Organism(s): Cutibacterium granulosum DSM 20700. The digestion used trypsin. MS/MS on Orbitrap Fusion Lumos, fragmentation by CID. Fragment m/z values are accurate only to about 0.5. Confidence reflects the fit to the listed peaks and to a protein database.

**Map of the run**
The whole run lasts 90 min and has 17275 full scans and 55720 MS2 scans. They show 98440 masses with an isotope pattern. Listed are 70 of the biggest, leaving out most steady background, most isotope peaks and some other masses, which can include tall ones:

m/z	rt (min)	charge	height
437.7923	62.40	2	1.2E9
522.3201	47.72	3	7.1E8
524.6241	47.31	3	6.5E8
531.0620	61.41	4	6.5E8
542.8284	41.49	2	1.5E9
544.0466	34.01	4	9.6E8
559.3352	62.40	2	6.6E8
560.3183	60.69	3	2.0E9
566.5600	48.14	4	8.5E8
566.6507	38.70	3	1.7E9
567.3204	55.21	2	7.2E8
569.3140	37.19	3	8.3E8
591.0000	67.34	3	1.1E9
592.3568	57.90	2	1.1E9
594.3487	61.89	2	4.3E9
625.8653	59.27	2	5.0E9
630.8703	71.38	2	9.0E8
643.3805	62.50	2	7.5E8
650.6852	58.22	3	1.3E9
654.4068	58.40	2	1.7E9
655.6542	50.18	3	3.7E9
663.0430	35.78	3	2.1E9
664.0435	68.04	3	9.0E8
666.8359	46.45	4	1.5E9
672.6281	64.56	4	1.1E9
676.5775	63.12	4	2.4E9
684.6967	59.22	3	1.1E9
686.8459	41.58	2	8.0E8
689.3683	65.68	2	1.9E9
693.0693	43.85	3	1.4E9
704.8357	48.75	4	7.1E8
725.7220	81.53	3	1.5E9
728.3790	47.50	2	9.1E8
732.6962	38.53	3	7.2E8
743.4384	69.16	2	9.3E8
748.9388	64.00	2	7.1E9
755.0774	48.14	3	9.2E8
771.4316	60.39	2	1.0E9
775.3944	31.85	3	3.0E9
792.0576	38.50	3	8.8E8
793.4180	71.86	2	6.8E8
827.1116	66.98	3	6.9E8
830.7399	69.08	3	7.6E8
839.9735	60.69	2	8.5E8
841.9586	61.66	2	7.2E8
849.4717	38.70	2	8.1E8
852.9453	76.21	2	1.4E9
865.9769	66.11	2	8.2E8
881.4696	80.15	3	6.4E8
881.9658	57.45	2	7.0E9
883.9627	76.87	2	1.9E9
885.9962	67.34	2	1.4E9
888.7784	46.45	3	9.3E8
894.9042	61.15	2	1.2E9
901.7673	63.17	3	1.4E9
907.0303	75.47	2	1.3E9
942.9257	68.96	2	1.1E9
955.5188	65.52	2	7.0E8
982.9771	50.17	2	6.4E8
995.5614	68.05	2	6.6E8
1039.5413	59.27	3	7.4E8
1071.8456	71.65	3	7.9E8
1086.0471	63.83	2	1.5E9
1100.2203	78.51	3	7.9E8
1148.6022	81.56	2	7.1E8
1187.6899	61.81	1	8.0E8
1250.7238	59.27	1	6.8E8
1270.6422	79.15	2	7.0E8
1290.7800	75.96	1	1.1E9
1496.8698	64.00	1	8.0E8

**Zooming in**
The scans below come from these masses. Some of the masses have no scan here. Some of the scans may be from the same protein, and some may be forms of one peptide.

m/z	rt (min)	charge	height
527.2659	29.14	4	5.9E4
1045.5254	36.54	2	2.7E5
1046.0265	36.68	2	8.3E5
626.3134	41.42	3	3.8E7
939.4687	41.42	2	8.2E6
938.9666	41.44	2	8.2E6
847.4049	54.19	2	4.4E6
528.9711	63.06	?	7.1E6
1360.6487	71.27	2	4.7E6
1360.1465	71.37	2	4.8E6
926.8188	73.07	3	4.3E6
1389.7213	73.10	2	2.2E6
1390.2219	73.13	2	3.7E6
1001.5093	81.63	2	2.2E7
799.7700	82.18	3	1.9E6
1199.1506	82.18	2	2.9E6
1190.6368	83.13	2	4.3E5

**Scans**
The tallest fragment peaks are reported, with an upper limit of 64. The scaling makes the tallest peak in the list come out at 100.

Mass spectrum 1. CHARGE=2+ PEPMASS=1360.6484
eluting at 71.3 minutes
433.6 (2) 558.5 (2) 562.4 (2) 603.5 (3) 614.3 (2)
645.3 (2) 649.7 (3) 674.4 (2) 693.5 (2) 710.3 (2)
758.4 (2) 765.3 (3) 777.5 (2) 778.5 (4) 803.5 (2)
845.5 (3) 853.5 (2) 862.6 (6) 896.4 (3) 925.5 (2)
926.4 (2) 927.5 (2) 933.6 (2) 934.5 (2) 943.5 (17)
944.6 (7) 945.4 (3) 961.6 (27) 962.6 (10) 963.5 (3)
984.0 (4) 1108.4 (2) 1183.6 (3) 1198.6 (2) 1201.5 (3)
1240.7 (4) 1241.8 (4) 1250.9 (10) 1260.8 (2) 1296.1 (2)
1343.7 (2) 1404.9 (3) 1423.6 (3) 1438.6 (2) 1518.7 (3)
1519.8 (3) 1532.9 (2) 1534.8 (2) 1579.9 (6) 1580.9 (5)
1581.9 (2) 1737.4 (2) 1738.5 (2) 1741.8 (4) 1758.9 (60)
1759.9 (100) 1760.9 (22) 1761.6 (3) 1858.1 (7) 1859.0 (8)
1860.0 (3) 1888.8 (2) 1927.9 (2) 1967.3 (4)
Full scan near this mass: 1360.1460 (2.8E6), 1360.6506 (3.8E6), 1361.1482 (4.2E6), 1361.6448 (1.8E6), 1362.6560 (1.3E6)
Top candidate: GQLTEYGLVPEEYGGETMFVDVSAK isolated at M+1
Probability: 90%
Protein: Translation initiation factor IF-2 (infB, U1F7V0)
Explained peaks: b6-H2O at 674.4 | b8-NH3 at 845.5 | b8 at 862.6 | y8 at 896.4 | a9 at 933.6 | b9-H2O at 943.5 | b9 at 961.6 | b9 M+1 at 962.6 | y11 at 1183.6 | y12 at 1240.7 | y12 M+1 at 1241.8 | y16 at 1758.9 | y17 at 1858.1 | y17 M+1 at 1859.0

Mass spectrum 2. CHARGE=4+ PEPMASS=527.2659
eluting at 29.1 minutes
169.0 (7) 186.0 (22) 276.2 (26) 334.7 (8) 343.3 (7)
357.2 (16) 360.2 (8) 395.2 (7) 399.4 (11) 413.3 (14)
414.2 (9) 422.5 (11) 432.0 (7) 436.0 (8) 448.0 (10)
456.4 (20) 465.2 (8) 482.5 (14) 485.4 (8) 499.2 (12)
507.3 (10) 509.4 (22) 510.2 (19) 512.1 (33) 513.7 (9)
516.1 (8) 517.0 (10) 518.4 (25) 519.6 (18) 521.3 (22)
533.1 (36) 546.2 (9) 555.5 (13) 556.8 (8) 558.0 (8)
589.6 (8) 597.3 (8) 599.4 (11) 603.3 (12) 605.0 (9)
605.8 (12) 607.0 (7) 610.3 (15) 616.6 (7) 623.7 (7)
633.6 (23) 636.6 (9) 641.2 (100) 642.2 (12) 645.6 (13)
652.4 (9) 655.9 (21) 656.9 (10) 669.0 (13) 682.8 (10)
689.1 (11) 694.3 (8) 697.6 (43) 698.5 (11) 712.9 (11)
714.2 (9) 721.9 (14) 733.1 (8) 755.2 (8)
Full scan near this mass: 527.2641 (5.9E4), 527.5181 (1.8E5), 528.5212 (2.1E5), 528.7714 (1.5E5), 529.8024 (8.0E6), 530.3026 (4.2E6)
Top candidate: ANPDM[Oxidation]PAQGVAIEAHLDKGR
Probability: 90%
Protein: Translation initiation factor IF-2 (infB, U1F7V0)
Explained peaks: b2-NH3 at 169.0 | b2 at 186.0 | y3-NH3 at 343.3 | y3 at 360.2 | b10^2+ at 499.2 | y10^2+ at 555.5 | y11^2+ at 605.0 | y12^2+ at 633.6 | y18^3+ at 641.2 | b13^2+ at 655.9 | y13^2+ at 697.6 | y14^2+ at 733.1

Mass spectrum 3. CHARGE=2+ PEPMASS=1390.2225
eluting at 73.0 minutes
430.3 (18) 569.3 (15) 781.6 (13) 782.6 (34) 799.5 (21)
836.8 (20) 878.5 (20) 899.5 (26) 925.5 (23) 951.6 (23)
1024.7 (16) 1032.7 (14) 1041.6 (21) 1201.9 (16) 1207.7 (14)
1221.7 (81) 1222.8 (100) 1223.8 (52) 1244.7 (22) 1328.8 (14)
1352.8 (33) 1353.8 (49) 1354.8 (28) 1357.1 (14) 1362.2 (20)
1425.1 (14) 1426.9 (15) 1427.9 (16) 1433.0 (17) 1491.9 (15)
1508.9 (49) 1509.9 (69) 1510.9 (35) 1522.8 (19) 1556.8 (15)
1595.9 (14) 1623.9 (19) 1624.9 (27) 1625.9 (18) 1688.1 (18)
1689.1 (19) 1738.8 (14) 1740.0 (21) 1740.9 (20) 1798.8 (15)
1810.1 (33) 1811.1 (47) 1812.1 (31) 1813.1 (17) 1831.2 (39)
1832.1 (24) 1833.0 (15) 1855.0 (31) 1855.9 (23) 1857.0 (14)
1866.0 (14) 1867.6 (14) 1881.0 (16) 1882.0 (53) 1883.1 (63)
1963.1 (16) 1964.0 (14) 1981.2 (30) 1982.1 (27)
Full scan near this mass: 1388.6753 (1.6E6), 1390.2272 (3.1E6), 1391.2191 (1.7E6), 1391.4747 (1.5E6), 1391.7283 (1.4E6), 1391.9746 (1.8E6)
Top candidate: STDIAVLVVAADDGVMPQTIEALNHAK isolated at M+1
Probability: 30%
Could also be: STDIAVLVVAADDGVMPQTIEALN[Deamidated]HAK, 25%; STDIAVLVVAADDGVMPQ[Deamidated]TIEALNHAK, 15%
Protein: Translation initiation factor IF-2 (infB, U1F7V0), if the peptide is right
Explained peaks (top candidate): b8-H2O at 781.6 | y7 at 782.6 | b8 at 799.5 | y8-NH3 at 878.5 | b10-H2O at 951.6 | y11 at 1221.7 | y12 at 1352.8 | b15 at 1426.9 | b15 M+1 at 1427.9 | y14-NH3 at 1491.9 | y14 at 1508.9 | y15 at 1623.9 | y16 at 1738.8 | y17 at 1810.1 | b19-H2O at 1866.0 | y18 at 1881.0 | y19-NH3 at 1963.1 | y19-NH3 M+1 at 1964.0

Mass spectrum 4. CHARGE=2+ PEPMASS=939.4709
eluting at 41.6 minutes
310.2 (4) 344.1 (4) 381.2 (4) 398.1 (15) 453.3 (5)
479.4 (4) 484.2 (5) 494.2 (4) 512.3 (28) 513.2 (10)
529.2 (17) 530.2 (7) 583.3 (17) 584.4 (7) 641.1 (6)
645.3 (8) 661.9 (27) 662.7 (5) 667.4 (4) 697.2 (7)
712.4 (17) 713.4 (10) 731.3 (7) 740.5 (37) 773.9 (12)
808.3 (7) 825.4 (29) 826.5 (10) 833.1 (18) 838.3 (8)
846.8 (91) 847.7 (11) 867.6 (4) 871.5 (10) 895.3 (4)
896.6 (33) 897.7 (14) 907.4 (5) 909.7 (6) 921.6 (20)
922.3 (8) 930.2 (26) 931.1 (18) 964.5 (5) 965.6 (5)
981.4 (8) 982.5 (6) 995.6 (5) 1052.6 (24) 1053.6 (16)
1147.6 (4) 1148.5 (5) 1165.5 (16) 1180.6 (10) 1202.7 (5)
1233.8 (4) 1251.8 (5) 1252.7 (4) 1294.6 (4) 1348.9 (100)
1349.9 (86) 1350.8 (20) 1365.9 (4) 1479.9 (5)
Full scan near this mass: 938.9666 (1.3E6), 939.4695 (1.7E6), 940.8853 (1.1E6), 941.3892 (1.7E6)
Top candidate: ANPDMPAQGVAIEAHLDK isolated at M+1
Probability: 99%
Protein: Translation initiation factor IF-2 (infB, U1F7V0)
Explained peaks: b4-NH3 at 381.2 | b4 at 398.1 | y4-H2O at 494.2 | y4 or b5-NH3 at 512.3 | b5 at 529.2 | b5 M+1 at 530.2 | y5 at 583.3 | y5 M+1 at 584.4 | b7 at 697.2 | y6 at 712.4 | y6 M+1 at 713.4 | y14^2+ at 740.5 | y7 or b8 at 825.4 | y16^2+ at 846.8 | y8 at 896.6 | y8 M+1 at 897.7 | parent-H2O^2+ at 930.2 | b10-NH3 at 964.5 | b10 at 981.4 | b10 M+1 at 982.5 | y9 at 995.6 | y10 at 1052.6 | y10 M+1 at 1053.6 | b12-H2O at 1147.6 | b12-NH3 at 1148.5 | b12 at 1165.5 | y11 at 1180.6 | y12-H2O at 1233.8 | y12 at 1251.8 | y12 M+1 at 1252.7 | b13 at 1294.6 | y13 at 1348.9 | y13 M+1 at 1349.9 | b14 at 1365.9 | y14 at 1479.9

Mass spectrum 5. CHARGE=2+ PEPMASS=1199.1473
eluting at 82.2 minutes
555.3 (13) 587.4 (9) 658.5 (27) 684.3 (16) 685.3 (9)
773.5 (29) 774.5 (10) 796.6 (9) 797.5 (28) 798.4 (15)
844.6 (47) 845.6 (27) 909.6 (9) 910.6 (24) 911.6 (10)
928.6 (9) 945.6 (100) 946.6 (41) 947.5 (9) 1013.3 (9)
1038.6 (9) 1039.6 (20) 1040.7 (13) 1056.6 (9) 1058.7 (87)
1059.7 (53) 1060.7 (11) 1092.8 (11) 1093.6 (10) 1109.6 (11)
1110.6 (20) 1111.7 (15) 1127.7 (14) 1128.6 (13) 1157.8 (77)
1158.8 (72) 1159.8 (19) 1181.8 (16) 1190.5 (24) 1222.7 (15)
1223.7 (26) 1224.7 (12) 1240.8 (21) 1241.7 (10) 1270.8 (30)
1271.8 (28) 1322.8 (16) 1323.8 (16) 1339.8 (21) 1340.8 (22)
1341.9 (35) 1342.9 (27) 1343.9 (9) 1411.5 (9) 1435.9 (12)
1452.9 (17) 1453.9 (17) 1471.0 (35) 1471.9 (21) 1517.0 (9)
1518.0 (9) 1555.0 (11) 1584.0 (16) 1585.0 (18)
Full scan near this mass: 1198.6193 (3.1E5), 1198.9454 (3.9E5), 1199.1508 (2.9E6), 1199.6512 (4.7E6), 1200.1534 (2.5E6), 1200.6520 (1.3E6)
Top candidate: QGTGLDELLEAIVLTADAALDLR
Probability: 99%
Protein: Translation initiation factor IF-2 (infB, U1F7V0)
Explained peaks: b6-NH3 at 555.3 | y5 at 587.4 | y6 at 658.5 | b7-NH3 at 684.3 | b7-NH3 M+1 at 685.3 | y7 at 773.5 | y7 M+1 at 774.5 | b8-H2O at 796.6 | b8-NH3 at 797.5 | b8-NH3 M+1 at 798.4 | y8 at 844.6 | y8 M+1 at 845.6 | b9-H2O at 909.6 | b9-NH3 at 910.6 | b9-NH3 M+1 at 911.6 | y9-NH3 at 928.6 | y9 at 945.6 | y9 M+1 at 946.6 | b10-H2O at 1038.6 | b10-NH3 at 1039.6 | b10 at 1056.6 | y10 at 1058.7 | y10 M+1 at 1059.7 | b11-H2O at 1109.6 | b11-NH3 at 1110.6 | b11-NH3 M+1 at 1111.7 | b11 at 1127.7 | b11 M+1 at 1128.6 | y11 at 1157.8 | parent-H2O^2+ at 1190.5 | b12-H2O at 1222.7 | b12-NH3 at 1223.7 | b12-NH3 M+1 at 1224.7 | b12 at 1240.8 | b12 M+1 at 1241.7 | y12 at 1270.8 | y12 M+1 at 1271.8 | b13-NH3 at 1322.8 | b13 at 1339.8 | b13 M+1 at 1340.8 | y13 at 1341.9 | y13 M+1 at 1342.9 | b14-NH3 at 1435.9 | b14 at 1452.9 | y14-NH3 at 1453.9 | y14 at 1471.0 | y14 M+1 at 1471.9 | y15 at 1584.0 | y15 M+1 at 1585.0

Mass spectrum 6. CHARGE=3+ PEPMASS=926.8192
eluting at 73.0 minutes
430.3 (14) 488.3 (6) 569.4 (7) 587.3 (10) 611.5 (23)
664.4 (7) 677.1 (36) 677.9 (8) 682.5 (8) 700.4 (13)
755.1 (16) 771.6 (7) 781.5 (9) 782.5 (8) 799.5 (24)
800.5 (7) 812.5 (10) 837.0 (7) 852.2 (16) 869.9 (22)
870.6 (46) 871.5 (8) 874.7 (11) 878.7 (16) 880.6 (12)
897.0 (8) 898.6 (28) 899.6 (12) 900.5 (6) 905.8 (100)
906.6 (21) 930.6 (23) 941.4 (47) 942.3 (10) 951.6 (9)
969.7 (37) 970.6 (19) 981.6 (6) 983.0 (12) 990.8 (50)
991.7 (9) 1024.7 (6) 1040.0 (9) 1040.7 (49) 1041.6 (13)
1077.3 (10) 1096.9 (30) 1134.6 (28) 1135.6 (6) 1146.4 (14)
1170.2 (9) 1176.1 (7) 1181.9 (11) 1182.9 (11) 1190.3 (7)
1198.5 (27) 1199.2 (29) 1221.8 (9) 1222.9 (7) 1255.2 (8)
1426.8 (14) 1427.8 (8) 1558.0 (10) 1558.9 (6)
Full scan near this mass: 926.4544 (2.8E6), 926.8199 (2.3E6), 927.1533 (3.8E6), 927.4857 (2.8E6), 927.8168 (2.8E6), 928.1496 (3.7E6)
Top candidate: STDIAVLVVAADDGVMPQTIEALNHAK
Probability: 99%
Protein: Translation initiation factor IF-2 (infB, U1F7V0)
Explained peaks: b5 at 488.3 | b6-H2O at 569.4 | b6 at 587.3 | y11^2+ at 611.5 | b14^2+ at 664.4 | y12^2+ at 677.1 | b7-H2O at 682.5 | b7 at 700.4 | y14^2+ at 755.1 | a8 at 771.6 | b8-H2O at 781.5 | y7 at 782.5 | b8 at 799.5 | b8 M+1 at 800.5 | y15^2+ at 812.5 | y16^2+ at 869.9 | b9-H2O at 880.6 | b9 at 898.6 | b9 M+1 at 899.6 | y17^2+ at 905.8 | y18^2+ at 941.4 | b10-H2O at 951.6 | b10 at 969.7 | b10 M+1 at 970.6 | y19-H2O^2+ at 981.6 | y19^2+ at 990.8 | y20^2+ at 1040.0 | b11 at 1040.7 | b11 M+1 at 1041.6 | y21^2+ at 1096.9 | y22^2+ at 1146.4 | y23^2+ at 1181.9 | y11 at 1221.8 | y11 M+1 at 1222.9 | b15 at 1426.8 | b15 M+1 at 1427.8 | b16 at 1558.0 | b16 M+1 at 1558.9

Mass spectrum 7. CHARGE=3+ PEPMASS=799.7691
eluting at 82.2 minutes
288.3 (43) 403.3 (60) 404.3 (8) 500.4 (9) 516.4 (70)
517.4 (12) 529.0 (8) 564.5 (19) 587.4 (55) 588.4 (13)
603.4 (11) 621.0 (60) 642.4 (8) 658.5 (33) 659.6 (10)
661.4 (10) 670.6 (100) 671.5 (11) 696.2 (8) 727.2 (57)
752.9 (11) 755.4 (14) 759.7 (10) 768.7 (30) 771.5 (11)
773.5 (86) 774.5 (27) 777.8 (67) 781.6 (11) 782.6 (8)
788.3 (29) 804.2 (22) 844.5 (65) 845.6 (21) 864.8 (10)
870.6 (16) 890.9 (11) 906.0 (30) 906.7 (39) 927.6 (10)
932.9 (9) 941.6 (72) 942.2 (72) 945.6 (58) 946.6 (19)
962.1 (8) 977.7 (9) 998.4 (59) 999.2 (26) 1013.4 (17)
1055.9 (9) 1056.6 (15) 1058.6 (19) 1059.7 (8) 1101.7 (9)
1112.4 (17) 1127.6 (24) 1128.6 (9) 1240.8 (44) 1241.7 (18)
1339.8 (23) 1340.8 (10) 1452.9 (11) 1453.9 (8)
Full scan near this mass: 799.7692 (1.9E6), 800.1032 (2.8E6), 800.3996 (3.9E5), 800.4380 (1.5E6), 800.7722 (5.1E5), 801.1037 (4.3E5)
The same neutral mass as scan 5, at another charge and at about the same time. Shared peaks include that scan's b13, b14, y5, y6, y7, y8, y9 and y10.
Top candidate: QGTGLDELLEAIVLTADAALDLR
Probability: 99%
Protein: Translation initiation factor IF-2 (infB, U1F7V0)
Explained peaks: y2 at 288.3 | y3 at 403.3 | y3 M+1 at 404.3 | y4 at 516.4 | y4 M+1 at 517.4 | b10^2+ at 529.0 | b11^2+ at 564.5 | y5 at 587.4 | y5 M+1 at 588.4 | b12^2+ at 621.0 | y6 at 658.5 | y6 M+1 at 659.6 | b13-H2O^2+ at 661.4 | b13^2+ at 670.6 | b14^2+ at 727.2 | y7-H2O at 755.4 | b15-H2O^2+ at 768.7 | y7 at 773.5 | y7 M+1 at 774.5 | b15^2+ at 777.8 | b16-H2O^2+ at 804.2 | y8 at 844.5 | y8 M+1 at 845.6 | b17^2+ at 870.6 | b18^2+ at 906.0 | b9 at 927.6 | b19^2+ at 941.6 | y9 at 945.6 | y9 M+1 at 946.6 | y18-H2O^2+ at 962.1 | b20^2+ at 998.4 | b10 at 1056.6 | y10 at 1058.6 | y10 M+1 at 1059.7 | b22^2+ at 1112.4 | b11 at 1127.6 | b11 M+1 at 1128.6 | b12 at 1240.8 | b12 M+1 at 1241.7 | b13 at 1339.8 | b13 M+1 at 1340.8 | b14 at 1452.9 | b14 M+1 at 1453.9

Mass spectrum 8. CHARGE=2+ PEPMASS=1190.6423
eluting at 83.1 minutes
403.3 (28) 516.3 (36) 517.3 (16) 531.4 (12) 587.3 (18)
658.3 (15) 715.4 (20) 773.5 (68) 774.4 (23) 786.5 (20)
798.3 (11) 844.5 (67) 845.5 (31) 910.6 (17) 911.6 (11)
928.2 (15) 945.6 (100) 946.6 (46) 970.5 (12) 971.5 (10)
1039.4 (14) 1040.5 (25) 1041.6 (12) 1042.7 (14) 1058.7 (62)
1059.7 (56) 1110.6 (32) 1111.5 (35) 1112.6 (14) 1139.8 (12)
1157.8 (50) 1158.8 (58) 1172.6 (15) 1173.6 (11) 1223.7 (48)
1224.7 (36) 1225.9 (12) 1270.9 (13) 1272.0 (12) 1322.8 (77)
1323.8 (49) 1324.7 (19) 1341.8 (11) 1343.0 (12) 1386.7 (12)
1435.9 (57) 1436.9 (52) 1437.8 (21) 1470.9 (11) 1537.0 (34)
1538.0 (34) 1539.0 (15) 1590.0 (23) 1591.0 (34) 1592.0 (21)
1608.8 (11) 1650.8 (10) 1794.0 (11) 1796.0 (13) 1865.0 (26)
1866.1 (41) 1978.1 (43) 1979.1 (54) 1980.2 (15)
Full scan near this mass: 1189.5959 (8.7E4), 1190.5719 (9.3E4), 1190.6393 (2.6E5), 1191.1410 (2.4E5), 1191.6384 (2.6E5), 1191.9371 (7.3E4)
Compared with scan 5, this peptide measures about 17.01 Da lighter. The peaks in common include that scan's y7, y8, y9, y10, y11, y12, y13 and y14. Shifted by that mass: that scan's b11 to 1110.6, b12 to 1223.7, b13 to 1322.8, b14 to 1435.9.
Top candidate: [Gln->pyro-Glu]-QGTGLDELLEAIVLTADAALDLR
Probability: 90%
Protein: Translation initiation factor IF-2 (infB, U1F7V0)
Explained peaks: y3 at 403.3 | y4 at 516.3 | y4 M+1 at 517.3 | y5 at 587.3 | y7 at 773.5 | y7 M+1 at 774.4 | y8 at 844.5 | y8 M+1 at 845.5 | b9 at 910.6 | b9 M+1 at 911.6 | y9 at 945.6 | y9 M+1 at 946.6 | y10 at 1058.7 | b11 at 1110.6 | y11-H2O at 1139.8 | y11 at 1157.8 | b12 at 1223.7 | b12 M+1 at 1224.7 | y12 at 1270.9 | y12 M+1 at 1272.0 | b13 at 1322.8 | b13 M+1 at 1323.8 | y13 at 1341.8 | b14 at 1435.9 | b14 M+1 at 1436.9 | y14 at 1470.9 | b15 at 1537.0 | b15 M+1 at 1538.0 | b18 at 1794.0 | b19 at 1865.0 | b20 at 1978.1 | b20 M+1 at 1979.1

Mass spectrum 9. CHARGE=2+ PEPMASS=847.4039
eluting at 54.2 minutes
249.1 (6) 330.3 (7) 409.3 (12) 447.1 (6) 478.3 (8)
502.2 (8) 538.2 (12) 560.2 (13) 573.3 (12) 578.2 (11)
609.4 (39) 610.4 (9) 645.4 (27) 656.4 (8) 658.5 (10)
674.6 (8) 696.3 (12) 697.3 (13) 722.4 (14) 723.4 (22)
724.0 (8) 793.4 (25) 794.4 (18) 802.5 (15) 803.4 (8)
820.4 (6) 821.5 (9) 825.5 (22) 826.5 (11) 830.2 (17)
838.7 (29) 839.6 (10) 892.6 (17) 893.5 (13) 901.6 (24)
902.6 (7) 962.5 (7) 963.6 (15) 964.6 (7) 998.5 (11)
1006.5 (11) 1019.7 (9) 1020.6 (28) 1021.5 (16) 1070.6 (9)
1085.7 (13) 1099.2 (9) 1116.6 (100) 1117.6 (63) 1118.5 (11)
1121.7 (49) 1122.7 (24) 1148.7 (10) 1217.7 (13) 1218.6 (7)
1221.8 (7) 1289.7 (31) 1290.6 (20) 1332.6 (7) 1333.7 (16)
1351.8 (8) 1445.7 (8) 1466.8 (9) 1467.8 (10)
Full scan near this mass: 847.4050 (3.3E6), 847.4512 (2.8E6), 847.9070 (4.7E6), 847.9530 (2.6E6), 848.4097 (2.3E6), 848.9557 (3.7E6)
Top candidate: TFIDTPGHEAFTAMR
Probability: 99%
Protein: Translation initiation factor IF-2 (infB, U1F7V0)
Explained peaks: b2 at 249.1 | y4 at 478.3 | b5-H2O at 560.2 | b5 at 578.2 | y11^2+ at 609.4 | y6 at 696.3 | y13^2+ at 723.4 | y7 at 825.5 | y7 M+1 at 826.5 | parent-H2O^2+ at 838.7 | y8 at 962.5 | b9 at 998.5 | y9 at 1019.7 | y10 at 1116.6 | y10 M+1 at 1117.6 | y11 at 1217.7 | y11 M+1 at 1218.6 | a12 at 1289.7 | y12 at 1332.6 | y13 at 1445.7

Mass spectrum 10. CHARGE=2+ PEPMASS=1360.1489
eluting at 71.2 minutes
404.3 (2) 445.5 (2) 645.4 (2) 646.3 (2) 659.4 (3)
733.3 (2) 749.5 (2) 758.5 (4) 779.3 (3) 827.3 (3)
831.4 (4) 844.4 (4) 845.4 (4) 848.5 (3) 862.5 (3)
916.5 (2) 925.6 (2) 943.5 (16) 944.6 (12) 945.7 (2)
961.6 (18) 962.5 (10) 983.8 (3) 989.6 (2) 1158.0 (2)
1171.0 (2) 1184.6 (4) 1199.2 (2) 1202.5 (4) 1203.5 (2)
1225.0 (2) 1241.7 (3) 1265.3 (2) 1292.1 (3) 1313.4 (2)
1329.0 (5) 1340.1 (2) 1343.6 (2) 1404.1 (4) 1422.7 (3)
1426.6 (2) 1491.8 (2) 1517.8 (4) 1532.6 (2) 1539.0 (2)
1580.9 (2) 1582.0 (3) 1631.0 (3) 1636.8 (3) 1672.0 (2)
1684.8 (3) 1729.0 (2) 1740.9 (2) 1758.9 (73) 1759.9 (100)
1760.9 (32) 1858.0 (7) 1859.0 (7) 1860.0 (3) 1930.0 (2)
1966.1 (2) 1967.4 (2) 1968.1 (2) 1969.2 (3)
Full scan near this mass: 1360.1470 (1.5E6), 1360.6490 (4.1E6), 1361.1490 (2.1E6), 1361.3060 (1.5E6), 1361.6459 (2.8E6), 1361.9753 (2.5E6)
Top candidate: GQLTEYGLVPEEYGGETMFVDVSAK
Probability: 90%
Protein: Translation initiation factor IF-2 (infB, U1F7V0)
Explained peaks: y4 at 404.3 | b7 at 749.5 | y15^2+ at 831.4 | b8-H2O at 844.4 | b8 at 862.5 | b9-H2O at 943.5 | b9 at 961.6 | b9 M+1 at 962.5 | y16-H2O at 1740.9 | y16 at 1758.9 | y17 at 1858.0 | y17 M+1 at 1859.0

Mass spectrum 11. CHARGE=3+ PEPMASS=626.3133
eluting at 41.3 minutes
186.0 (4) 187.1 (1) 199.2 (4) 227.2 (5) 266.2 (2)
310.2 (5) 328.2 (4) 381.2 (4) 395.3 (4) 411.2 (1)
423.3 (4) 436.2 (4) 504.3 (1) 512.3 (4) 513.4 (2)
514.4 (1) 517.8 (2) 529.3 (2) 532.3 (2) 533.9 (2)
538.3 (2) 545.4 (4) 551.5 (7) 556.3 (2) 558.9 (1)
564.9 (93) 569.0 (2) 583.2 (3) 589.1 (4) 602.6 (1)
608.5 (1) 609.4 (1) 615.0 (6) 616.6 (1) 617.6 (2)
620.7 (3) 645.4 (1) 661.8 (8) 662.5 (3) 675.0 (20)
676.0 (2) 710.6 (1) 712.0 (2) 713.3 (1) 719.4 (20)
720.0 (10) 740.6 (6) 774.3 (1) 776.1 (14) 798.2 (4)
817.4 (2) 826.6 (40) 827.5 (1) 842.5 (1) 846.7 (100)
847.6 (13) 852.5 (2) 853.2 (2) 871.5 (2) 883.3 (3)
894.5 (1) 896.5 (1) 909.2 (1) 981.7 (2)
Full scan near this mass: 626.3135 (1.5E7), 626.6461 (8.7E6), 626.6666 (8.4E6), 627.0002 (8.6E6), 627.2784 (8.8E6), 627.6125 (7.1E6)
Top candidate: ANPDMPAQGVAIEAHLDK
Probability: 90%
Protein: Translation initiation factor IF-2 (infB, U1F7V0)
Explained peaks: b2 at 186.0 | b4-NH3 at 381.2 | y4 at 512.3 | b5 at 529.3 | y16^3+ at 564.9 | y13^2+ at 675.0 | y14^2+ at 740.6 | y15^2+ at 798.2 | y16^2+ at 846.7

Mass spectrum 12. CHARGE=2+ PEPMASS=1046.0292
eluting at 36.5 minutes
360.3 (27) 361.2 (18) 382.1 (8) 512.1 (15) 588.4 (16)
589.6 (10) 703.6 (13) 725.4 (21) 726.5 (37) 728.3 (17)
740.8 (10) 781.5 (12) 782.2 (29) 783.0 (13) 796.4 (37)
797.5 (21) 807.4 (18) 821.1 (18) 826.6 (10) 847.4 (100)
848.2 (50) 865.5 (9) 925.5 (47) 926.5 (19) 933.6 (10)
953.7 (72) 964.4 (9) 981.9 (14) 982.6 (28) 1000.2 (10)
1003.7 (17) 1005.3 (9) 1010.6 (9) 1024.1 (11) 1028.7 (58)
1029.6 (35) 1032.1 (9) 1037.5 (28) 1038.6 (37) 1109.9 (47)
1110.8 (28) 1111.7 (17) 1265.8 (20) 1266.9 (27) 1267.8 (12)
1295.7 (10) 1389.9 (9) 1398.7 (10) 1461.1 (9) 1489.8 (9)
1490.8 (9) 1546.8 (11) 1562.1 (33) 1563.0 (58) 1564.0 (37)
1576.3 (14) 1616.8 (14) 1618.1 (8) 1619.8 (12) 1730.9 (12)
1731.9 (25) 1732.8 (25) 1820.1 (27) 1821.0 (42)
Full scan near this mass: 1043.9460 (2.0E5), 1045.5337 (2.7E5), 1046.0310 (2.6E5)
Relative to scan 11, this peptide measures about 214.13 Da heavier. Shifted by that mass, divided by the ion's charge: scan 11's y13^2+ to 782.2 (y15^2+ here), y14^2+ to 847.4 (y16^2+ here), y16^2+ to 953.7 (y18^2+ here).
Top candidate: ANPDMPAQ[Deamidated]GVAIEAHLDKGR
Probability: 85%
Protein: Translation initiation factor IF-2 (infB, U1F7V0)
Explained peaks: y3 at 360.3 | b5-NH3 at 512.1 | y5 at 588.4 | y6 at 725.4 | y15^2+ at 782.2 | y7 at 796.4 | y7 M+1 at 797.5 | b8 at 826.6 | y16^2+ at 847.4 | b9-H2O at 865.5 | y8 at 925.5 | y8 M+1 at 926.5 | y18^2+ at 953.7 | b10-H2O at 964.4 | b10 at 982.6 | y19^2+ at 1010.6 | y9 at 1038.6 | y10 at 1109.9 | y10 M+1 at 1110.8 | y12 at 1265.8 | b13 at 1295.7 | y15 at 1563.0 | y15 M+1 at 1564.0 | b16 at 1616.8 | b17 at 1731.9 | b17 M+1 at 1732.8

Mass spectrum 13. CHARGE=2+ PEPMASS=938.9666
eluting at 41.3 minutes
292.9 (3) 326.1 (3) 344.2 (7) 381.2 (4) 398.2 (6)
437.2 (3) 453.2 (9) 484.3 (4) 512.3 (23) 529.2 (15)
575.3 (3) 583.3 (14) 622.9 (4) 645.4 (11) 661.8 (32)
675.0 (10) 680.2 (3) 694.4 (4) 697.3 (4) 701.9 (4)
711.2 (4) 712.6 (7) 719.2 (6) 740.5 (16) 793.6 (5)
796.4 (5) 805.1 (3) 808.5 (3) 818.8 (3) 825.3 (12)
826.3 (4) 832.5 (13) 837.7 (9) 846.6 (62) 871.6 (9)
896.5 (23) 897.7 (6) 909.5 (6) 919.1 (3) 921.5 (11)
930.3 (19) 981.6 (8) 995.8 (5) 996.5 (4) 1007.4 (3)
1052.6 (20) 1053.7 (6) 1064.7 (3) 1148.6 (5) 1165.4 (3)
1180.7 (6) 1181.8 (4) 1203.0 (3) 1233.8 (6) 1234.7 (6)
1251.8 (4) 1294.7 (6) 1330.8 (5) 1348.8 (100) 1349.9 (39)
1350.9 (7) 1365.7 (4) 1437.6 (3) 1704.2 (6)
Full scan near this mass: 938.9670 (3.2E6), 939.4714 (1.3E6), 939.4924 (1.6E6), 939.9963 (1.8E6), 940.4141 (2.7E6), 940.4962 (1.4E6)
The same neutral mass as scan 11, at another charge and at about the same time. The peaks in common include scan 11's b5, y13^2+, y14^2+ and y16^2+.
Top candidate: ANPDMPAQGVAIEAHLDK
Probability: 99%
Protein: Translation initiation factor IF-2 (infB, U1F7V0)
Explained peaks: b4-NH3 at 381.2 | b4 at 398.2 | y4 or b5-NH3 at 512.3 | b5 at 529.2 | y5 at 583.3 | y13^2+ at 675.0 | b7-NH3 at 680.2 | y6-H2O at 694.4 | b7 at 697.3 | y6 at 712.6 | y14^2+ at 740.5 | b8 at 825.3 | b8 M+1 at 826.3 | y16-H2O^2+ at 837.7 | y16^2+ at 846.6 | y8 at 896.5 | parent-H2O^2+ at 930.3 | b10 at 981.6 | y9 at 995.8 | y10 or b11 at 1052.6 | b12-NH3 at 1148.6 | b12 at 1165.4 | y11 at 1180.7 | y11 M+1 at 1181.8 | y12-H2O at 1233.8 | y12 at 1251.8 | b13 at 1294.7 | y13-H2O at 1330.8 | y13 at 1348.8 | y13 M+1 at 1349.9 | b14 at 1365.7

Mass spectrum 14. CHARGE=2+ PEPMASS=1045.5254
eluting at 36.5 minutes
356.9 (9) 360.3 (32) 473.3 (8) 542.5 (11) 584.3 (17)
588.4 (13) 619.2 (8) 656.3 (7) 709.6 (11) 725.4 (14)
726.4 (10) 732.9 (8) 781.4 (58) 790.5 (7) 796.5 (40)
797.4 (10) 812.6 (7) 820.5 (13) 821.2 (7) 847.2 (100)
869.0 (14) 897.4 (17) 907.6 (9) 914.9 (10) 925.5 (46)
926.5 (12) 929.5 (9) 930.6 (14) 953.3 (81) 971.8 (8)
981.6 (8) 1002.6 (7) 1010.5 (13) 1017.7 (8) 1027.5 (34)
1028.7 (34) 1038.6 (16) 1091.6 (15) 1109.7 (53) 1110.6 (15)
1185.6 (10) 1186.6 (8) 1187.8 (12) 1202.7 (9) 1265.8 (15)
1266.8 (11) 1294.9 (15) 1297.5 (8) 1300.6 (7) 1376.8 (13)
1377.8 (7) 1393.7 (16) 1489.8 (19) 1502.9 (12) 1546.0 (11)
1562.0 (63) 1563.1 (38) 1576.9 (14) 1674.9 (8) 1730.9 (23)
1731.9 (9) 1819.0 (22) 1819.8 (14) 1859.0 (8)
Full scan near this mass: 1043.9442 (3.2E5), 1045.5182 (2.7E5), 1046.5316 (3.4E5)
Compared with scan 12, the neutral mass is about 1.01 Da lighter. Recurring here: scan 12's y7, y8, y9, y10, y12, y16^2+, y18^2+ and y19^2+.
Top candidate: ANPDMPAQGVAIEAHLDKGR
Probability: 99%
Protein: Translation initiation factor IF-2 (infB, U1F7V0)
Explained peaks: y3 at 360.3 | y5 at 588.4 | y6 at 725.4 | y14^2+ at 732.9 | y15^2+ at 781.4 | y7 at 796.5 | y16^2+ at 847.2 | y8-H2O at 907.6 | y8 at 925.5 | y8 M+1 at 926.5 | y18^2+ at 953.3 | b10 at 981.6 | y19^2+ at 1010.5 | y9 at 1038.6 | y10-H2O at 1091.6 | y10 at 1109.7 | y10 M+1 at 1110.6 | y12 at 1265.8 | y12 M+1 at 1266.8 | b13 at 1294.9 | y13-NH3 at 1376.8 | y13-NH3 M+1 at 1377.8 | y13 at 1393.7 | b15 at 1502.9 | y15 at 1562.0 | y15 M+1 at 1563.1 | y16-H2O at 1674.9 | b17 at 1730.9 | b17 M+1 at 1731.9 | b18 at 1859.0

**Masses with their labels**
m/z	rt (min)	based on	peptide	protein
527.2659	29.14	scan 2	ANPDM[Oxidation]PAQGVAIEAHLDKGR	infB
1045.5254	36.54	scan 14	ANPDMPAQGVAIEAHLDKGR	infB
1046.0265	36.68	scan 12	ANPDMPAQ[Deamidated]GVAIEAHLDKGR	infB
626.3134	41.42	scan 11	ANPDMPAQGVAIEAHLDK	infB
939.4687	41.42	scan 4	ANPDMPAQGVAIEAHLDK isolated at M+1	infB
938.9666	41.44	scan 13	ANPDMPAQGVAIEAHLDK	infB
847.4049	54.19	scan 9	TFIDTPGHEAFTAMR	infB
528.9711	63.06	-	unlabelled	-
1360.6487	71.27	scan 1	GQLTEYGLVPEEYGGETMFVDVSAK isolated at M+1	infB
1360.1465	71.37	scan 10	GQLTEYGLVPEEYGGETMFVDVSAK	infB
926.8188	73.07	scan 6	STDIAVLVVAADDGVMPQTIEALNHAK	infB
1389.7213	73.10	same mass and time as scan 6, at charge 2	STDIAVLVVAADDGVMPQTIEALNHAK	infB
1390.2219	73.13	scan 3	STDIAVLVVAADDGVMPQTIEALNHAK isolated at M+1 (only a guess)	infB, if the peptide is right
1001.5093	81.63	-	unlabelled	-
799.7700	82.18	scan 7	QGTGLDELLEAIVLTADAALDLR	infB
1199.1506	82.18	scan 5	QGTGLDELLEAIVLTADAALDLR	infB
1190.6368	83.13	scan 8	[Gln->pyro-Glu]-QGTGLDELLEAIVLTADAALDLR	infB

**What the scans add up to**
- Scans 1, 2, 4, 5, 6, 7, 8, 9, 10, 11, 12, 13 and 14: 6 peptides of Translation initiation factor IF-2 (infB, U1F7V0). These scans cover residues 548-562, 568-594 and 619-686 of its 998 residues. Scan 3 may belong here too.